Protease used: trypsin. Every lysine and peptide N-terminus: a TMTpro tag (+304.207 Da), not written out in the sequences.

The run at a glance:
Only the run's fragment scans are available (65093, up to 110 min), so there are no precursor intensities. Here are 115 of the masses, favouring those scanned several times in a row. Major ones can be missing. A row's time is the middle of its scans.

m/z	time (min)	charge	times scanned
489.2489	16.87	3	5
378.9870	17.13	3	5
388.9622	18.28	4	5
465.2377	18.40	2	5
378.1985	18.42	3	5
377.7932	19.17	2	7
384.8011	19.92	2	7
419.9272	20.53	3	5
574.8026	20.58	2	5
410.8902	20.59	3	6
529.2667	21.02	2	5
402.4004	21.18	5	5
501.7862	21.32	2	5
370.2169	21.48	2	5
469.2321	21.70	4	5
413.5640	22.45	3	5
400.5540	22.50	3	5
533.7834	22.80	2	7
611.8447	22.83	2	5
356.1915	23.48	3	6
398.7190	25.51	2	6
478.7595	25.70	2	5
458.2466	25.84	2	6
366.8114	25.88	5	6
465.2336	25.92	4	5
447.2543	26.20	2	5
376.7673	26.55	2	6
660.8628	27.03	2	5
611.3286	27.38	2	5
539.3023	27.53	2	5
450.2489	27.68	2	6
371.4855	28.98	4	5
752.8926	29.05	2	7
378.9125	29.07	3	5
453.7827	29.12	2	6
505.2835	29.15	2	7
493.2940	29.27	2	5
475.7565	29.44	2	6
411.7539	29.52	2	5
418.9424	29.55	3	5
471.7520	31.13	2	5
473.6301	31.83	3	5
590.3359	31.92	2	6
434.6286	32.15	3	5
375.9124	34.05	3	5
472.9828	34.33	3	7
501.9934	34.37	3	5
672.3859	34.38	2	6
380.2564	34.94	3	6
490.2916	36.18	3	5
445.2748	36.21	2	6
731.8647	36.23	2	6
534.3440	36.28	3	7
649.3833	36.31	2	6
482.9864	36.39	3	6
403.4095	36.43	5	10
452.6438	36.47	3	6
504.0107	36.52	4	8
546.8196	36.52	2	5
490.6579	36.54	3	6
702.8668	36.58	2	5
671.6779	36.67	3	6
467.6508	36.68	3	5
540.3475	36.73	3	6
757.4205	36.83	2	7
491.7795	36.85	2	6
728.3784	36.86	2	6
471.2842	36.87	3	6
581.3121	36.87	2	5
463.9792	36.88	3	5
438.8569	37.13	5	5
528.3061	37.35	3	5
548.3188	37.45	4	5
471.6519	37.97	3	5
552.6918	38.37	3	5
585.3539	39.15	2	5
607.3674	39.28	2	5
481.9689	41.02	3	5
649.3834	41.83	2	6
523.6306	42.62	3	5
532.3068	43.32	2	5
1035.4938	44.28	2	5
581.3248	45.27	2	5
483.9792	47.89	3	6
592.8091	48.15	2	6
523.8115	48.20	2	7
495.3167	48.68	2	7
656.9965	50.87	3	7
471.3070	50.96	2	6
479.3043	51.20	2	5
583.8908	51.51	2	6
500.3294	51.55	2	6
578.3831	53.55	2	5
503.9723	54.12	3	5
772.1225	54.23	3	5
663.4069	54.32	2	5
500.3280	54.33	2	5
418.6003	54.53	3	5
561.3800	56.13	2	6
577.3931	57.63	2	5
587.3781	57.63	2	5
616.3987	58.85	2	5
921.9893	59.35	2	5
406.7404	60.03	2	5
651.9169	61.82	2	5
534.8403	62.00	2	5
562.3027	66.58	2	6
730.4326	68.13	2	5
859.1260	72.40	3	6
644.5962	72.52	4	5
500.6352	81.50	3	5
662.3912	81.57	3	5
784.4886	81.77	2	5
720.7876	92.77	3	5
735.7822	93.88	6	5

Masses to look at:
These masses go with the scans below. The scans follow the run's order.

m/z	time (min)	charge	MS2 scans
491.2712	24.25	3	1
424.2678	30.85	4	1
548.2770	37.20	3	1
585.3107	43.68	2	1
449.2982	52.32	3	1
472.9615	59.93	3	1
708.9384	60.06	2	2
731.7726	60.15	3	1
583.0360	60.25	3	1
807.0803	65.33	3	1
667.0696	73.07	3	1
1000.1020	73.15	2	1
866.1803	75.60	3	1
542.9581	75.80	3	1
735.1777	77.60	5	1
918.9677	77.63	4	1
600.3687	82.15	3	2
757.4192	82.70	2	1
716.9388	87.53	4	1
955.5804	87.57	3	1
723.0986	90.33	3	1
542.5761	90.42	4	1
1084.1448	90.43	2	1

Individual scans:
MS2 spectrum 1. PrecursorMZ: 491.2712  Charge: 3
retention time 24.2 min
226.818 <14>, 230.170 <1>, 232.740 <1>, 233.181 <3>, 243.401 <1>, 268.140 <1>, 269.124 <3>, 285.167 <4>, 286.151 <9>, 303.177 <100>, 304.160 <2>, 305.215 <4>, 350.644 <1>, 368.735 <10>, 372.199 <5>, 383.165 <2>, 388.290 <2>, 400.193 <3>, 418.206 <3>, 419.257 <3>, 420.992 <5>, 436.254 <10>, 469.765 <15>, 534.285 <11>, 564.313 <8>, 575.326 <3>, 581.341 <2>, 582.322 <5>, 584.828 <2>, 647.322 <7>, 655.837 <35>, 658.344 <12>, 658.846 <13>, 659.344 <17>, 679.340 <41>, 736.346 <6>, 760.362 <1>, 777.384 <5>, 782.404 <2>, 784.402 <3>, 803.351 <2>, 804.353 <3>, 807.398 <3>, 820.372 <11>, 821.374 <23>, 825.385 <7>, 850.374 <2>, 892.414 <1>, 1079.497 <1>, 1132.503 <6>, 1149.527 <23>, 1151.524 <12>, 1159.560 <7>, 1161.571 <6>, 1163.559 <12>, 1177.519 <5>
Proposed peptides:
1) NDSDKER - 40%
2) something unlisted - 60%
Marked peaks:
y2-H2O+	286.151
y2+	304.160
intact tag	305.215
y3++	368.735
b1+	419.257
y5++	469.765
b2+	534.285
b5++	584.828
b4+	736.346

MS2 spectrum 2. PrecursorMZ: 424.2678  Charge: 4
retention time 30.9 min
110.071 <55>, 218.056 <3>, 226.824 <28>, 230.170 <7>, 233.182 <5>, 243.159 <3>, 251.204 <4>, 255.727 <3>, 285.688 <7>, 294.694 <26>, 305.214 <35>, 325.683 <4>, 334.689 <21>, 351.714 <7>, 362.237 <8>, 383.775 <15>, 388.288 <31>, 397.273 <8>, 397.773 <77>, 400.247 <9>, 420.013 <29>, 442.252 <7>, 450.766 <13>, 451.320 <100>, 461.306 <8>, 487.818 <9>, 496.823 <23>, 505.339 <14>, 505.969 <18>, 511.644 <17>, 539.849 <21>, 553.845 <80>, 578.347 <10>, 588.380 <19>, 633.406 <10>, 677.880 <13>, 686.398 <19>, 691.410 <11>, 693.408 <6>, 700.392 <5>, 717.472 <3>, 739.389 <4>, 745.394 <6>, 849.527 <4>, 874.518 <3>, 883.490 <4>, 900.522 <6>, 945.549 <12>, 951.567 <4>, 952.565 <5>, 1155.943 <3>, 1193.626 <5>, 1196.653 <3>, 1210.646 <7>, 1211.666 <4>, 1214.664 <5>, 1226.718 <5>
Proposed peptides:
1) GKPTNHK - 99%
Marked peaks:
imm. H	110.071
y2++	294.694
intact tag	305.214
y3++	351.714
b1+	362.237
b2++	397.773
prec-NH3++++	420.013
y5-NH3++	442.252
y5++	450.766
y1+	451.320
b4-H2O++	487.818
b4++	496.823
b5++	553.845
y2+	588.380
y5-NH3+	883.490
y5+	900.522
b6-NH3+	1226.718

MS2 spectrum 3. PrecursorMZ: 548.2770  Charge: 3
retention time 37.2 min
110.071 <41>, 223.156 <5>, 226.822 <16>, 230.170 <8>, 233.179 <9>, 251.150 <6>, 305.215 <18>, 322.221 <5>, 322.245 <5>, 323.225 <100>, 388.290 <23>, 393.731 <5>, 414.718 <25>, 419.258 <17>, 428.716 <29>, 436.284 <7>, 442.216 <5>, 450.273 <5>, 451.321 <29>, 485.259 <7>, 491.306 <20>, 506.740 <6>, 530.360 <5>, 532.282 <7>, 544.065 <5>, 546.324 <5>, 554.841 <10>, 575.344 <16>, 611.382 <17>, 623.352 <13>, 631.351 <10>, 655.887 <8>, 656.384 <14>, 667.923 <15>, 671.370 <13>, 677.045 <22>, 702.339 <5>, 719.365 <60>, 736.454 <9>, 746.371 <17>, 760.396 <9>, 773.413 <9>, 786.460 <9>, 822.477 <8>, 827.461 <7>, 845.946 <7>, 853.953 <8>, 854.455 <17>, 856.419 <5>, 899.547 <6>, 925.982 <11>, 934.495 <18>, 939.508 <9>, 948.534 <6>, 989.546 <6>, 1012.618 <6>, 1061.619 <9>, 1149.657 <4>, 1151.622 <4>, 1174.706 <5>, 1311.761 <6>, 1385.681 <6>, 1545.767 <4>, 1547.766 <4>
Proposed peptides:
1) YYDHEVQGATR - 90%
Marked peaks:
imm. H	110.071
intact tag	305.215
b4++	442.216
b5++	506.740
y5+	532.282
b2+	631.351
b3+	746.371
y7+	760.396

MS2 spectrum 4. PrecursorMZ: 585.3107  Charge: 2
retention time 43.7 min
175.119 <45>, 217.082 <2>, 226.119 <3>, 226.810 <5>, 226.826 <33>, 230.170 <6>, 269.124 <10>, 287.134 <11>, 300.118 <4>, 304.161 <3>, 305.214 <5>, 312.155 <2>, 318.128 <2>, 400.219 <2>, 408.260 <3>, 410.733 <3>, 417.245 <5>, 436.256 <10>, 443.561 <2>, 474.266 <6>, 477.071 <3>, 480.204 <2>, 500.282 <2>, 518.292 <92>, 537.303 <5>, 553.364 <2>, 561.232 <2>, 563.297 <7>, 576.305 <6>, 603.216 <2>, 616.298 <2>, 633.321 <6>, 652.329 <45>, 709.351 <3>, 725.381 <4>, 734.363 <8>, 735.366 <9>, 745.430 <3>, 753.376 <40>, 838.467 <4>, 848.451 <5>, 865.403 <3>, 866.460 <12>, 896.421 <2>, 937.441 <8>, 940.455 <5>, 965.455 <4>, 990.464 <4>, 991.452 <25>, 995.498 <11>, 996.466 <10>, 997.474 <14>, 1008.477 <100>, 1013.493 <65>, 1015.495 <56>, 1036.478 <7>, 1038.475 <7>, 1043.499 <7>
Proposed peptides:
1) MTDTIER - 99%
Marked peaks:
y1+	175.119
internal TD	217.082
y2-NH3+	287.134
internal TDT-H2O	300.118
y2+	304.161
intact tag	305.214
internal TDT	318.128
y3-NH3+	400.219
a1+	408.260
y3+	417.245
b1+	436.256
y4-H2O+	500.282
y4+	518.292
b2+	537.303
prec-H2O++	576.305
y5-NH3+	616.298
y5+	633.321
b3+	652.329
a4+	725.381
y6+	734.363
b4-H2O+	735.366
b4+	753.376
a5+	838.467
b5-H2O+	848.451
b5+	866.460
b6+	995.498

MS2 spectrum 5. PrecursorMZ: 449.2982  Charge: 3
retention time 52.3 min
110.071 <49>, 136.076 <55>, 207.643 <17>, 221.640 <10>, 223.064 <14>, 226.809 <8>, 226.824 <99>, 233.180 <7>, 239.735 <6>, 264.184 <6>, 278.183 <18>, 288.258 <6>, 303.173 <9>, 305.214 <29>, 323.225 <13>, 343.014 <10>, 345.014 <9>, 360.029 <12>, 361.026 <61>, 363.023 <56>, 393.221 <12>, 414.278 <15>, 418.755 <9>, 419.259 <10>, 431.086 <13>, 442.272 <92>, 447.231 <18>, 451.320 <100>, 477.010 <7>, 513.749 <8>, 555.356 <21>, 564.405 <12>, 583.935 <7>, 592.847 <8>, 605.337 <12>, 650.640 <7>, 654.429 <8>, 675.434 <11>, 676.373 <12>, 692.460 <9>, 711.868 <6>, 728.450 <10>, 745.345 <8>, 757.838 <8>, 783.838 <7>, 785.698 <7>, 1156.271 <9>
Proposed peptides: unassigned

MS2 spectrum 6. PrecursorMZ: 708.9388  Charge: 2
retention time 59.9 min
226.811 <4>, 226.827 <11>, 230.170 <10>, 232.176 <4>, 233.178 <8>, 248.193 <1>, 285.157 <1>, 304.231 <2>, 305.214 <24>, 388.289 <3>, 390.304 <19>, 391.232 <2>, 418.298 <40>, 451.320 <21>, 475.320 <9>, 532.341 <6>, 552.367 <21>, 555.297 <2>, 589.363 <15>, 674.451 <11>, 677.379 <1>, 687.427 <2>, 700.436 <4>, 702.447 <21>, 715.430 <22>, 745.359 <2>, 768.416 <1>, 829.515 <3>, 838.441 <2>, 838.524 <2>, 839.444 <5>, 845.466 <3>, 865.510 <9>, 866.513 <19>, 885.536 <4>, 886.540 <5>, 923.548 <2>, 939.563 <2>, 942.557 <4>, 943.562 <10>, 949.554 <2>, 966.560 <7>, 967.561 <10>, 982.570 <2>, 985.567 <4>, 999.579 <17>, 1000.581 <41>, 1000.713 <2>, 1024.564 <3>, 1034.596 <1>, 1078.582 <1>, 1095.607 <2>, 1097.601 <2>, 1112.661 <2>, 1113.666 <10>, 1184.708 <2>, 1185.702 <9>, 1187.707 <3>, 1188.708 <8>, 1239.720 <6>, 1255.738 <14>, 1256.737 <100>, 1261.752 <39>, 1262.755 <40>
Proposed peptides:
1) IGGGIYTK - 99%
Marked peaks:
internal GGGI	285.157
intact tag	305.214
a1+	390.304
b1+	418.298
y1+	451.320
b2+	475.320
b3+	532.341
y2+	552.367
b4+	589.363
a5+	674.451
b5+	702.447
y3+	715.430
b6+	865.510
y5+	885.536
y6+	942.557
b7+	966.560
y7+	999.579

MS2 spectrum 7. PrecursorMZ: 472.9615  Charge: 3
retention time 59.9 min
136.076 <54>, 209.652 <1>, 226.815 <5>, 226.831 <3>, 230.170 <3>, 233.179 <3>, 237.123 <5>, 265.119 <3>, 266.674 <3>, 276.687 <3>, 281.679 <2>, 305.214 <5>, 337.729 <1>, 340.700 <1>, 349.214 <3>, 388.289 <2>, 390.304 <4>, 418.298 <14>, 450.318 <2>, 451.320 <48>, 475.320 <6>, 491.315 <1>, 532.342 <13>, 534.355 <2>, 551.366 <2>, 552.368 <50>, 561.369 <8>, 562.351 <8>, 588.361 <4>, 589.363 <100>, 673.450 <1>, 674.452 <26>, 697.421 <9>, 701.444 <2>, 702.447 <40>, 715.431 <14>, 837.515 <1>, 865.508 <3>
The same neutral mass as scan 6, at another charge and at about the same time. The peaks in common include that scan's b2+, b3+, b4+, b5+, b6+, y1+, y2+ and y3+.
Proposed peptides:
1) IGGGIYTK - 99%
Marked peaks:
imm. Y	136.076
internal YT-CO	237.123
internal YT	265.119
y2++	276.687
intact tag	305.214
y3-H2O++	349.214
a1+	390.304
b1+	418.298
y1+	451.320
b2+	475.320
b3+	532.342
y2-H2O+	534.355
y2+	552.368
a4+	561.369
b4+	589.363
a5+	674.452
y3-H2O+	697.421
b5+	702.447
y3+	715.431
a6+	837.515
b6+	865.508

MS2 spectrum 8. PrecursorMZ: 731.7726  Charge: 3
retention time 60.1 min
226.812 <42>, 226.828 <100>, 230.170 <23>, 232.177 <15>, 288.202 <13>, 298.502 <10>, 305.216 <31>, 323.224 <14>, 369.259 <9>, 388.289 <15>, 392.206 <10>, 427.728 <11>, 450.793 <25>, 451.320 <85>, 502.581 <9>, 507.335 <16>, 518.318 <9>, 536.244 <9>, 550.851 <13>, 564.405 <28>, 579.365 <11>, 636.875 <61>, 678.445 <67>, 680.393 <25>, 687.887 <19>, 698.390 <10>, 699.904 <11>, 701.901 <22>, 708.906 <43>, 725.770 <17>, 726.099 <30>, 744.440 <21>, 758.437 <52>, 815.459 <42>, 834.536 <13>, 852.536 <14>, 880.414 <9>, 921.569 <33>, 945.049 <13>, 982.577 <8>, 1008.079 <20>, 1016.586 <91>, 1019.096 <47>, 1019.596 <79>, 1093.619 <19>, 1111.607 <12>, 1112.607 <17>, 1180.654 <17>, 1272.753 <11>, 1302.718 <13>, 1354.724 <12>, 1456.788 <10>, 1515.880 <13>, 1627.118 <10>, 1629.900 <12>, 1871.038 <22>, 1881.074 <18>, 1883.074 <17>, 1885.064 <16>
Proposed peptides:
1) KYLSGDSGVNIK - 99%
Marked peaks:
intact tag	305.216
b1++	369.259
b2++	450.793
y1+	451.320
b3++	507.335
b4++	550.851
y2+	564.405
b5++	579.365
b6++	636.875
y3+	678.445
b7++	680.393
b8-H2O++	699.904
b8++	708.906
prec-H2O+++	725.770
prec-NH3+++	726.099
b9++	758.437
b10++	815.459
y5+	834.536
y6+	921.569
y8+	1093.619
y9+	1180.654
b6+	1272.753
y11+	1456.788
b9+	1515.880
b10+	1629.900

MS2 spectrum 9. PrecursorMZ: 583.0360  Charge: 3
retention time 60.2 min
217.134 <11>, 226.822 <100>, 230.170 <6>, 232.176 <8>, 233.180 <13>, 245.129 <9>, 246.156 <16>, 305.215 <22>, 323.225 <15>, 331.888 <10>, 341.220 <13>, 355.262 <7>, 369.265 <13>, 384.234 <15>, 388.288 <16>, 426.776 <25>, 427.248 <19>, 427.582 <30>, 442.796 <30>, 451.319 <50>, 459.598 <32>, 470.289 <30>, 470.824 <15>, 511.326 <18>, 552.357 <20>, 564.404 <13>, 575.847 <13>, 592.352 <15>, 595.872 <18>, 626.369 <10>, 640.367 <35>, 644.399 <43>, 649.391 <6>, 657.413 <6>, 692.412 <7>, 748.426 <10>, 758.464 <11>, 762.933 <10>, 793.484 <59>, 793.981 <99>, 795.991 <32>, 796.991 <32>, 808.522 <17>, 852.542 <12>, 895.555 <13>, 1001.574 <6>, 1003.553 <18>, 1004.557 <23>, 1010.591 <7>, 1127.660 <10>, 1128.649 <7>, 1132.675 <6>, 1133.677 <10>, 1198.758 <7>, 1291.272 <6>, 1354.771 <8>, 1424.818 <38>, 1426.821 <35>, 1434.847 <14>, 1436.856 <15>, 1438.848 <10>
Proposed peptides:
1) KDSPFLK - 70%
2) something unlisted - 30%
Marked peaks:
intact tag	305.215
b1++	369.265
b2++	426.776
y1+	451.319
b3++	470.289
y2+	564.404
b5++	592.352
y4+	808.522
b2+	852.542
y5+	895.555
y6+	1010.591

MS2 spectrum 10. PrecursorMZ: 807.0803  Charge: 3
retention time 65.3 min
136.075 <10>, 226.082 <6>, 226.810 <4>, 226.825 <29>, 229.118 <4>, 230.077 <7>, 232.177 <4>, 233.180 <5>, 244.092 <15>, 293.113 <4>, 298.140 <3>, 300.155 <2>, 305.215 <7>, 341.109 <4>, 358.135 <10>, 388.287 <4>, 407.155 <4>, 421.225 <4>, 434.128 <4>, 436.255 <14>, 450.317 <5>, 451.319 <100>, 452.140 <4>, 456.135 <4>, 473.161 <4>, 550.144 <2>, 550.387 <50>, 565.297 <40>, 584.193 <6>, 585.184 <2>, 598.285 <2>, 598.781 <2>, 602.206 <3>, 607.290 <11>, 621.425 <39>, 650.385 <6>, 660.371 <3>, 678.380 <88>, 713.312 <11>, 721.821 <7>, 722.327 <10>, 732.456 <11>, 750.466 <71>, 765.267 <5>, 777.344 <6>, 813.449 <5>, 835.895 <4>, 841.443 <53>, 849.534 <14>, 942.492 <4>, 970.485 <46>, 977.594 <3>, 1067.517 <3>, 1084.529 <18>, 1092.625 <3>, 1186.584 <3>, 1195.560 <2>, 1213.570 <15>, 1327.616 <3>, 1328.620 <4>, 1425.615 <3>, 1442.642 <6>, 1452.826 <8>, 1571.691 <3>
Proposed peptides:
1) MEIYENENDQVEAVK - 99%
Marked peaks:
imm. Y	136.075
internal EN-H2O	226.082
internal VE	229.118
internal ND	230.077
internal EN	244.092
internal YE	293.113
internal VEA	300.155
intact tag	305.215
internal NEN	358.135
internal YEN	407.155
b1+	436.255
y1+	451.319
internal NEND	473.161
y2+	550.387
b2+	565.297
y3+	621.425
a3+	650.385
b3-H2O+	660.371
b3+	678.380
y4-H2O+	732.456
y4+	750.466
a4+	813.449
b4+	841.443
y5+	849.534
a5+	942.492
b5+	970.485
y6+	977.594
b6+	1084.529
y7+	1092.625
b7-H2O+	1195.560
b7+	1213.570
b8+	1327.616
b8+ isotope	1328.620
b9-NH3+	1425.615
b9+	1442.642

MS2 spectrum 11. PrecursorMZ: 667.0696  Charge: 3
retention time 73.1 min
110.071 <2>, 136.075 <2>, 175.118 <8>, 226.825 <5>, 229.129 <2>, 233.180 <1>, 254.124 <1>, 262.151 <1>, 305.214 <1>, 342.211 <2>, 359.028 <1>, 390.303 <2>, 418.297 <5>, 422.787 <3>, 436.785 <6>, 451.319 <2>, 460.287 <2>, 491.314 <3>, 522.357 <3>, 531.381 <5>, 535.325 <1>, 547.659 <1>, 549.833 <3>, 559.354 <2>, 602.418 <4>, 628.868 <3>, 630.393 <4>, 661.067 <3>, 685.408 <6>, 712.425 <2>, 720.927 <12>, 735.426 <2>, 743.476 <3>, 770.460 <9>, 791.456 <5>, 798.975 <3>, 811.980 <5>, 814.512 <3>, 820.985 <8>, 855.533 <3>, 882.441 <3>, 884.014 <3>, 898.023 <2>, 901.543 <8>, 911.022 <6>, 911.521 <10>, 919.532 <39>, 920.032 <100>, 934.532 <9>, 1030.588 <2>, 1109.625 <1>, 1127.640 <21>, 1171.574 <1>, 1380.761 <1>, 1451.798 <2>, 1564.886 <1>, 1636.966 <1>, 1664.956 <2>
Proposed peptides:
1) LLANRPESALAVTLAR - 99%
Marked peaks:
y1+	175.118
y2-NH3+	229.129
intact tag	305.214
y3-NH3+	342.211
a1+	390.303
b1+	418.297
b5++	436.785
y4+	460.287
b2+	531.381
b7++	549.833
y5+	559.354
b3+	602.418
b9++	628.868
y6+	630.393
prec-H2O+++	661.067
b10++	685.408
b11++	720.927
y7+	743.476
b12++	770.460
y15++	791.456
b13-H2O++	811.980
y8+	814.512
b13++	820.985
b5-NH3+	855.533
y9+	901.543
y10+	1030.588
y11-H2O+	1109.625
y11+	1127.640
y13-NH3+	1380.761
y14-NH3+	1451.798
y15-NH3+	1564.886

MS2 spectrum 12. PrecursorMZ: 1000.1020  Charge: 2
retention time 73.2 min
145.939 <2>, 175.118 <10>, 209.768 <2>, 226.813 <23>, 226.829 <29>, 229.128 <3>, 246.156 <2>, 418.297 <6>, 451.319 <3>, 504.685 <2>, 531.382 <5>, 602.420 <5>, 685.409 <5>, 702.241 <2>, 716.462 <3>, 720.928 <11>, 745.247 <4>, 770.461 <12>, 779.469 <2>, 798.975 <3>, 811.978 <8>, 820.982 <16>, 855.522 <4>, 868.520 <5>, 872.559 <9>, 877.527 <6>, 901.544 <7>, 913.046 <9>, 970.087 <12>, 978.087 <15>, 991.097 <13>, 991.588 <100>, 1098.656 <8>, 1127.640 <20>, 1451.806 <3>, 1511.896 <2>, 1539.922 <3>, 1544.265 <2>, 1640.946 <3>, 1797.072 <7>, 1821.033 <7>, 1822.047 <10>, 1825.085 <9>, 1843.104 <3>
The same neutral mass as scan 11, in a different charge state and at about the same time. The peaks in common include scan 11's b3+, b10++, b11++, b12++, b13++, y1+, y9+ and y11+.
Proposed peptides:
1) LLANRPESALAVTLAR - 99%
Marked peaks:
y1+	175.118
y2-NH3+	229.128
y2+	246.156
b1+	418.297
b2+	531.382
b3+	602.420
b10++	685.409
b4+	716.462
b11++	720.928
b12++	770.461
b13-H2O++	811.978
b13++	820.982
b14-H2O++	868.520
b5+	872.559
b14++	877.527
y9+	901.544
b15++	913.046
prec-H2O++	991.097
prec-NH3++	991.588
b7+	1098.656
y11+	1127.640
y14-NH3+	1451.806
b12+	1539.922
b15+	1825.085

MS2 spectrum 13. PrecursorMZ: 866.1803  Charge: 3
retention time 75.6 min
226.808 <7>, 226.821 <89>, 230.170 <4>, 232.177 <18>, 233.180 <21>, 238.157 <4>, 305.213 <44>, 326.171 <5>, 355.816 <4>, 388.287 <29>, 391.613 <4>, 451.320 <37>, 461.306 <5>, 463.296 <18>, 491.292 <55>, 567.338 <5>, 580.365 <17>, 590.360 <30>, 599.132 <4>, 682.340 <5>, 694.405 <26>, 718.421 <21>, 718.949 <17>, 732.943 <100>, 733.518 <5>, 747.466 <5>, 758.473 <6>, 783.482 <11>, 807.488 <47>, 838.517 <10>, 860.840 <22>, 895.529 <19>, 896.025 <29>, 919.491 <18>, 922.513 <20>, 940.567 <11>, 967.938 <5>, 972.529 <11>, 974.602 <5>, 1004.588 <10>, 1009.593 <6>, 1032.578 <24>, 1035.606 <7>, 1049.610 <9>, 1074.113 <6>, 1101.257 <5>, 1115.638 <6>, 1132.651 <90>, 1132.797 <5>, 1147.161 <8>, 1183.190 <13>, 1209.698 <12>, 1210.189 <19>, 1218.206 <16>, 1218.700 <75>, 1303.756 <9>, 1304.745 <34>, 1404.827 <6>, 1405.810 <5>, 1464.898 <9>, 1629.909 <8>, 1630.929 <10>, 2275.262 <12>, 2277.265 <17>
Proposed peptides:
1) WVQSNLKPLDINEK - 99%
Marked peaks:
intact tag	305.213
internal PLD	326.171
y1+	451.320
a1+	463.296
b1+	491.292
y2+	580.365
b2+	590.360
internal PLDINE	682.340
y3+	694.405
b3+	718.421
b7++	732.943
internal SNLK	747.466
internal KPLD	758.473
y4+	807.488
b10++	895.529
b10++ isotope	896.025
b5+	919.491
y5+	922.513
a6+	1004.588
b6+	1032.578
y6+	1035.606
y7-NH3+	1115.638
y7+	1132.651

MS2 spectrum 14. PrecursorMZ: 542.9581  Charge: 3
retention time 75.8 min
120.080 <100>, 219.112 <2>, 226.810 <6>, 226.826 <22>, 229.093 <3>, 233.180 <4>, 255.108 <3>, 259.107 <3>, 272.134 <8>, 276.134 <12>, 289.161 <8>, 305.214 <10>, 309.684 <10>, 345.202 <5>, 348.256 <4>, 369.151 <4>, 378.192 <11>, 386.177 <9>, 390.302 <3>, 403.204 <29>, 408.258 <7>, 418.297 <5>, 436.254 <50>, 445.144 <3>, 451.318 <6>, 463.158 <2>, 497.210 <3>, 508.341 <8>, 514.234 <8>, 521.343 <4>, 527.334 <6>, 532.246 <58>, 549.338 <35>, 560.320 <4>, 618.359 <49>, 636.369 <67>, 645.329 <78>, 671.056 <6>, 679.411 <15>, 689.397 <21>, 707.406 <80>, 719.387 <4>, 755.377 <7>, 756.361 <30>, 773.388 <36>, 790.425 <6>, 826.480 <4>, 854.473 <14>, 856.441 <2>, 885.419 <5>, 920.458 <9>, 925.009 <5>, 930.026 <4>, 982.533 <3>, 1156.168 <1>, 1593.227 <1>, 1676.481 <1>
Proposed peptides:
1) MLSAFQLENNR - 99%
Marked peaks:
imm. F	120.080
internal AF	219.112
internal NN	229.093
y2-NH3+	272.134
internal FQ	276.134
y2+	289.161
intact tag	305.214
y6-H2O++	378.192
y3-NH3+	386.177
y3+	403.204
a1+	408.258
b1+	436.254
y4-H2O+	514.234
a2+	521.343
y4+	532.246
b2+	549.338
b3-H2O+	618.359
b3+	636.369
y5+	645.329
a4+	679.411
b4-H2O+	689.397
b4+	707.406
y6-H2O+	755.377
y6-NH3+	756.361
y6+	773.388
a5+	826.480
b5+	854.473
y7+	920.458
b6+	982.533

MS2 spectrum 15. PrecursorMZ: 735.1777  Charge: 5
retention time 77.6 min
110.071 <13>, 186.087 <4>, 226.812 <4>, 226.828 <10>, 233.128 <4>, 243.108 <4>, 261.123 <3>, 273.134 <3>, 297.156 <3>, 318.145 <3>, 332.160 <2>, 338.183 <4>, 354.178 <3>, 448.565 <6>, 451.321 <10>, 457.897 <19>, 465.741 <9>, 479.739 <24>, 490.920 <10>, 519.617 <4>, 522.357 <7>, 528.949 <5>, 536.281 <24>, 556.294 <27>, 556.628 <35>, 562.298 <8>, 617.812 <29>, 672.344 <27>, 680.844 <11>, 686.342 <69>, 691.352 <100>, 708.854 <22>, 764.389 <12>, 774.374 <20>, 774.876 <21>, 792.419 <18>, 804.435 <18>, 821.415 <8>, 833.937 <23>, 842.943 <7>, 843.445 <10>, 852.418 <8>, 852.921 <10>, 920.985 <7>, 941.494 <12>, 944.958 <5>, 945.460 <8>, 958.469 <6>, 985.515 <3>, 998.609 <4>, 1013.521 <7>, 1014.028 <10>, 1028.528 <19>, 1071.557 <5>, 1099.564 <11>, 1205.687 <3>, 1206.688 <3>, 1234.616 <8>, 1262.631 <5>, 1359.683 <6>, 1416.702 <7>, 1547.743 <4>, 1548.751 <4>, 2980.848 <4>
Proposed peptides:
1) GWTDGHLYHVITVGQGVMGPYASHIPQQYR - 99%
Marked peaks:
imm. H	110.071
internal GQ	186.087
internal PY-CO	233.128
internal GQG	243.108
internal PY	261.123
internal GPY	318.145
internal PYA	332.160
y2+	338.183
internal PQQ	354.178
b9+++	457.897
b6++	479.739
b10+++	490.920
b7++	536.281
b12+++	562.298
b8++	617.812
b9++	686.342
y5+	691.352
y12++	708.854
b4+	764.389
y13++	774.374
y13++ isotope	774.876
b11++	792.419
y6+	804.435
b5+	821.415
b12-H2O++	833.937
b12++	842.943
b12++ isotope	843.445
y15++	852.418
y15++ isotope	852.921
b14++	920.985
y7+	941.494
y17++	944.958
y17++ isotope	945.460
b6+	958.469
b16++	1013.521
b16++ isotope	1014.028
y8+	1028.528
b7+	1071.557
y9+	1099.564
b8+	1234.616
y10+	1262.631
y11+	1359.683
y12+	1416.702
y13+	1547.743
y13+ isotope	1548.751

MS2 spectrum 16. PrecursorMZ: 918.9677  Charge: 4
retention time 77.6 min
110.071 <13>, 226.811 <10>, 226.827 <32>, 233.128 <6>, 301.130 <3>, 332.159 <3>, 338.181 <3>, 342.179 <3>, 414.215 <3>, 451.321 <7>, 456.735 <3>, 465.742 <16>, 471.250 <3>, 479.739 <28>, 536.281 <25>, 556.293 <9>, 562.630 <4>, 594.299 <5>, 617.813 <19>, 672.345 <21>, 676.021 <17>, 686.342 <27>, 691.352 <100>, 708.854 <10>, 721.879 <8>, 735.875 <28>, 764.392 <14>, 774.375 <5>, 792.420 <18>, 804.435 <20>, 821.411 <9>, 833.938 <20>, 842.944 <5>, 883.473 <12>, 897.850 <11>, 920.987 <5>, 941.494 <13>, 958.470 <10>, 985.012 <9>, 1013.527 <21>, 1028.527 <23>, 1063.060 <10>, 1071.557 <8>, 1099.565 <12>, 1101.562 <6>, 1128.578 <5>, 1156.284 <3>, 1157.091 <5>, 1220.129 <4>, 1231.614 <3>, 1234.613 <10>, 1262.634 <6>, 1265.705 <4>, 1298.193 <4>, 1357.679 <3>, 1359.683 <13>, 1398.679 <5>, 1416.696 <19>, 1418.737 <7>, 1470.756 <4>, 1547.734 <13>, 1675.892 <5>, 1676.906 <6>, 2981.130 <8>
Proposed peptides:
1) GWTDGHLYHVITVGQGVMGPYASHIPQQYR selected as M+1 - 99%
Marked peaks:
imm. H	110.071
internal YH	301.130
internal PYA	332.159
y2+	338.181
internal VGQG	342.179
internal HLY	414.215
y7++	471.250
b6++	479.739
b7++	536.281
y4+	594.299
b8++	617.813
b16+++	676.021
b9++	686.342
y5+	691.352
y12++	708.854
b10++	735.875
b4+	764.392
y13++	774.375
b11++	792.420
y6+	804.435
b5+	821.411
b12-H2O++	833.938
b12++	842.944
b13-H2O++	883.473
b14++	920.987
y7+	941.494
b6+	958.470
b15++	985.012
b16++	1013.527
y8+	1028.527
b17++	1063.060
b7+	1071.557
y9+	1099.565
y20++	1101.562
b18++	1128.578
b19++	1157.091
b8+	1234.613
y10+	1262.634
y11+	1359.683
y12-H2O+	1398.679
y12+	1416.696
b10+	1470.756
y13+	1547.734

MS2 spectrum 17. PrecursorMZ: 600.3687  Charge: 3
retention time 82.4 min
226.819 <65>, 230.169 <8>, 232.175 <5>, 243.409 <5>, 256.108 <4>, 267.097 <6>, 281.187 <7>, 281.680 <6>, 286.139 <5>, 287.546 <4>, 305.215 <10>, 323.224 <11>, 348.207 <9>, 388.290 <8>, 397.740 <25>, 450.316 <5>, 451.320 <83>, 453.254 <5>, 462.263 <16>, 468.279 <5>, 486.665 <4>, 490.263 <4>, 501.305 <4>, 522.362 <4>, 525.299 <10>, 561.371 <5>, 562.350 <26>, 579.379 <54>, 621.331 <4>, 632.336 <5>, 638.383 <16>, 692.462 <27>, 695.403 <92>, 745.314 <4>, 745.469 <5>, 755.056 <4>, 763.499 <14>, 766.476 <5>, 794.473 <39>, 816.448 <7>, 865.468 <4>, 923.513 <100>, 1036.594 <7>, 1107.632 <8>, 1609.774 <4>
Proposed peptides:
1) YGLGVELALQK - 99%
Marked peaks:
y2-NH3++	281.680
internal GVE	286.139
intact tag	305.215
y1+	451.320
b1+	468.279
b2+	525.299
y2-H2O+	561.371
y2-NH3+	562.350
y2+	579.379
b3+	638.383
y3+	692.462
b4+	695.403
y4+	763.499
a5+	766.476
b5+	794.473
b6+	923.513
b7+	1036.594
b8+	1107.632

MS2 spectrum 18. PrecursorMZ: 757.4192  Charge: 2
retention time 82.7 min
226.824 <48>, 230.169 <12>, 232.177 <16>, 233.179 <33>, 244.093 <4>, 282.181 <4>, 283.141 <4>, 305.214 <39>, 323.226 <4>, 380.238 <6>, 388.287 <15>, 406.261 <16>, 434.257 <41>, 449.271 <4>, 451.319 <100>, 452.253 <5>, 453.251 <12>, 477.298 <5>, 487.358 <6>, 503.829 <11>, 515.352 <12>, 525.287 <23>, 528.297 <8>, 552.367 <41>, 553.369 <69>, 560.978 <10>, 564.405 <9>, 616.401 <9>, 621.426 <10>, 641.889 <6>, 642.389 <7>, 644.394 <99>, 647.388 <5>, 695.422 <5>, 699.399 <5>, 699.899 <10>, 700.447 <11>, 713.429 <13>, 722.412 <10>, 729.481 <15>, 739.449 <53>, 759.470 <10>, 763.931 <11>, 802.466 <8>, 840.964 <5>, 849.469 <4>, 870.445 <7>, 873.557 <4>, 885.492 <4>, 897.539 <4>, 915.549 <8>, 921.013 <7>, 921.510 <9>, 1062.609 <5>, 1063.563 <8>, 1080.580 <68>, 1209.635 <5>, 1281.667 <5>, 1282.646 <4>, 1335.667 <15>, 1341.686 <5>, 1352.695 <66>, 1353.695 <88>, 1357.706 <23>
Proposed peptides:
1) EPLASLFYNR - 95%
Marked peaks:
internal PLA	282.181
intact tag	305.214
a1+	406.261
b1+	434.257
a3+	616.401
b3+	644.394
b5+	802.466
y7+	870.445
b6-H2O+	897.539
b6+	915.549
b7+	1062.609
y9-NH3+	1063.563
y9+	1080.580

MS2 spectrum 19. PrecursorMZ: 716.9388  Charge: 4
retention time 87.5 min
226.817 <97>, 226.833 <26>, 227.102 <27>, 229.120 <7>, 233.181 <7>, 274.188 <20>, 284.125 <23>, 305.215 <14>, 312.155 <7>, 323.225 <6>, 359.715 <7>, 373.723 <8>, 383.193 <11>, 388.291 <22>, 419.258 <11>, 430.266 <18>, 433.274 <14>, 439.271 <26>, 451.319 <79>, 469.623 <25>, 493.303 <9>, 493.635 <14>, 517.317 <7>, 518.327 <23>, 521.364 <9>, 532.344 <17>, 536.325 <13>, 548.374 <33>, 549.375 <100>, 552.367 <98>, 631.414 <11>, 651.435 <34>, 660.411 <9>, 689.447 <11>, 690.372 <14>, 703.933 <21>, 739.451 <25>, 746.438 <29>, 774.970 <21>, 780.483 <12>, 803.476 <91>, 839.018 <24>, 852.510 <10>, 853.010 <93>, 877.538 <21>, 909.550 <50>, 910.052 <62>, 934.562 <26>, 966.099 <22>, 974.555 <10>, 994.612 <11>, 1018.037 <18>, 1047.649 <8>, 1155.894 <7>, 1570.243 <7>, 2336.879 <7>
Proposed peptides:
1) NVLDLDKAAGVLLGPEVTK - 99%
Marked peaks:
internal PE	227.102
internal LD	229.120
internal GPE	284.125
intact tag	305.215
internal GPEV	383.193
b1+	419.258
y5-H2O++	430.266
y5++	439.271
y1+	451.319
b2+	518.327
y2+	552.367
b3+	631.414
y3+	651.435
b7++	703.933
b8++	739.451
b4+	746.438
b9++	774.970
y4+	780.483
b10++	803.476
b11++	853.010
y5+	877.538
b12++	909.550
b12++ isotope	910.052
y6+	934.562
b13++	966.099
b6+	974.555
b14++	994.612
y7+	1047.649

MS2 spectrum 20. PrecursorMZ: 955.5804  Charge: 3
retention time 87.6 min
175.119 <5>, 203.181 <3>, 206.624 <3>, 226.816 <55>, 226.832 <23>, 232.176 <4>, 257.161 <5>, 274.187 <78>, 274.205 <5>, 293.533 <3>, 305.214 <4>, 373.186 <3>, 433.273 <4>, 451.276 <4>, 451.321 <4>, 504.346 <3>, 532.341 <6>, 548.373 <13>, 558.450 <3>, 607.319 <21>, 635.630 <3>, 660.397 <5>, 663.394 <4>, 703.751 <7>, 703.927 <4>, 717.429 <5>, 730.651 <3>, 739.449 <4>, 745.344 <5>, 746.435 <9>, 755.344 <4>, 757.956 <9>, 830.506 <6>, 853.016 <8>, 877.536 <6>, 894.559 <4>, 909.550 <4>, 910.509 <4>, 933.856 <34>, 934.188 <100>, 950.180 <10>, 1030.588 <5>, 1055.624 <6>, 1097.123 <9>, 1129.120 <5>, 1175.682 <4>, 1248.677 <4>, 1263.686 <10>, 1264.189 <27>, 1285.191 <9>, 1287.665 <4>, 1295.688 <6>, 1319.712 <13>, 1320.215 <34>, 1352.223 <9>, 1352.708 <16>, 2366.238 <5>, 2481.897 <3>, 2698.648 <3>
The same neutral mass as scan 19, in a different charge state and at about the same time. Recurring here: scan 19's b4+, b7++, b8++, b11++, b12++, y1+ and y5+.
Proposed peptides:
1) NVLDLDKAAGVLLGPEVTK - 90%
Marked peaks:
intact tag	305.214
y1+	451.321
b7++	703.927
b8++	739.449
b4+	746.435
b11++	853.016
y5+	877.536
b12++	909.550

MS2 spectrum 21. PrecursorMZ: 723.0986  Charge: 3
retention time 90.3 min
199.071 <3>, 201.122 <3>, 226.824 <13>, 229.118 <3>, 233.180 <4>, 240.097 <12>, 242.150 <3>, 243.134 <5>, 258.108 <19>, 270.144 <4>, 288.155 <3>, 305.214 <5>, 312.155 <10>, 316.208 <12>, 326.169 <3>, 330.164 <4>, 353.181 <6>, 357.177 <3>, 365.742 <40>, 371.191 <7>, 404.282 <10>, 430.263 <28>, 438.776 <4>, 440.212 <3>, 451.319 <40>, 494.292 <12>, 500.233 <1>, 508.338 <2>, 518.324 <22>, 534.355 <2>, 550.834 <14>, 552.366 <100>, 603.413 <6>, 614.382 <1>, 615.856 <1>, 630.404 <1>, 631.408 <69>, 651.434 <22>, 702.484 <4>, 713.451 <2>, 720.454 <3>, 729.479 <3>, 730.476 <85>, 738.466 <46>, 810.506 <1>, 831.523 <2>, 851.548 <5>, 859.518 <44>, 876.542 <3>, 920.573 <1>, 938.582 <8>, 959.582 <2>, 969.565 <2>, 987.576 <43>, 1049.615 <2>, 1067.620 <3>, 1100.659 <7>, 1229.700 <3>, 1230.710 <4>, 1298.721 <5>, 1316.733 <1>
Proposed peptides:
1) VNLVEQLESLSVTK - 99%
Marked peaks:
internal SL	201.122
internal VE	229.118
internal EQ-H2O	240.097
internal QL	242.150
internal LE	243.134
internal EQ	258.108
internal SLS-H2O	270.144
internal SLS	288.155
intact tag	305.214
internal LES-H2O	312.155
internal LES	330.164
internal EQL-H2O	353.181
internal VEQ	357.177
internal EQL	371.191
b1+	404.282
y1+	451.319
internal EQLE	500.233
b2+	518.324
y2-H2O+	534.355
y2+	552.366
a3+	603.413
b3-NH3+	614.382
b3+	631.408
y3+	651.434
a4+	702.484
b4-NH3+	713.451
y4-H2O+	720.454
b4+	730.476
y4+	738.466
a5+	831.523
y5+	851.548
b5+	859.518
y6-H2O+	920.573
y6+	938.582
a6+	959.582
b6-H2O+	969.565
b6+	987.576
y7-H2O+	1049.615
y7+	1067.620
b7+	1100.659
b8+	1229.700
b8+ isotope	1230.710
b9-H2O+	1298.721
b9+	1316.733

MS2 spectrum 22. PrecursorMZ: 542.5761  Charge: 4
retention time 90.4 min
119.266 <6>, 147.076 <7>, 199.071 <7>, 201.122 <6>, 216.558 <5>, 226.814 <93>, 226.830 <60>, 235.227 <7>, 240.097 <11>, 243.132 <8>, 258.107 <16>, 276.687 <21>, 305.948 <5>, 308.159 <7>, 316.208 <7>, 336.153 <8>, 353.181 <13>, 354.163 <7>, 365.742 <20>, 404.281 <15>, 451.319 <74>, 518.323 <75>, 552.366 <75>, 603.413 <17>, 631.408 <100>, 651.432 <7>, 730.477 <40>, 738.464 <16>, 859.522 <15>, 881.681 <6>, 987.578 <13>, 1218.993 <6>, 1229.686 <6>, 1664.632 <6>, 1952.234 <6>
Same neutral mass as scan 21, at another charge and at about the same time. Recurring here: scan 21's b3+, b4+, b5+, b6+, y1+, y2+, y3+ and y4+.
Proposed peptides:
1) VNLVEQLESLSVTK - 99%
Marked peaks:
internal SL	201.122
internal EQ-H2O	240.097
internal LE	243.132
internal EQ	258.107
y2++	276.687
b1+	404.281
y1+	451.319
b2+	518.323
y2+	552.366
a3+	603.413
b3+	631.408
y3+	651.432
b4+	730.477
y4+	738.464
b5+	859.522
b6+	987.578

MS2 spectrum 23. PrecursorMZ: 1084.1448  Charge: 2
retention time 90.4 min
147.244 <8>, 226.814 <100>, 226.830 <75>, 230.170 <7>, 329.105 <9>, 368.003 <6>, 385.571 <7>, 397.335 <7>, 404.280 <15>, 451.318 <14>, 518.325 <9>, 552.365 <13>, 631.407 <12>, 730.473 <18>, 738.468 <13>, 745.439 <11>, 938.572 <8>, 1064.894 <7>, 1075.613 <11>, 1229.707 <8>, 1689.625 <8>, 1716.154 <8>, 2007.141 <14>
The same neutral mass as scan 22, in a different charge state and at about the same time. Recurring here: that scan's b1+, b2+, b3+, b4+, y1+, y2+ and y4+.
Proposed peptides:
1) VNLVEQLESLSVTK - 99%
Marked peaks:
b1+	404.280
y1+	451.318
b2+	518.325
y2+	552.365
b3+	631.407
b4+	730.473
y4+	738.468
y6+	938.572
prec-NH3++	1075.613
b8+	1229.707

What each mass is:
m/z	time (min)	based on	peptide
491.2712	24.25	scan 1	NDSDKER (only a guess)
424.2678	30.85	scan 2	GKPTNHK
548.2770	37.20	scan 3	YYDHEVQGATR
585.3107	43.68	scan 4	MTDTIER
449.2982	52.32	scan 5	unknown
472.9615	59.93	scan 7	IGGGIYTK
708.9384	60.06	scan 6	IGGGIYTK
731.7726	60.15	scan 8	KYLSGDSGVNIK
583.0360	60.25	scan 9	KDSPFLK (uncertain)
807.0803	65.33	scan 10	MEIYENENDQVEAVK
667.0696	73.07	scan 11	LLANRPESALAVTLAR
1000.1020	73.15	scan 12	LLANRPESALAVTLAR
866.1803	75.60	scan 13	WVQSNLKPLDINEK
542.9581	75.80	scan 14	MLSAFQLENNR
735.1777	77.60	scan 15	GWTDGHLYHVITVGQGVMGPYASHIPQQYR
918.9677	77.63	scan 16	GWTDGHLYHVITVGQGVMGPYASHIPQQYR selected as M+1
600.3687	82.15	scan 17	YGLGVELALQK
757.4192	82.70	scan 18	EPLASLFYNR
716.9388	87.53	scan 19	NVLDLDKAAGVLLGPEVTK
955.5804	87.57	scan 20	NVLDLDKAAGVLLGPEVTK
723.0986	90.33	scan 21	VNLVEQLESLSVTK
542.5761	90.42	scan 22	VNLVEQLESLSVTK
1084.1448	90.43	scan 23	VNLVEQLESLSVTK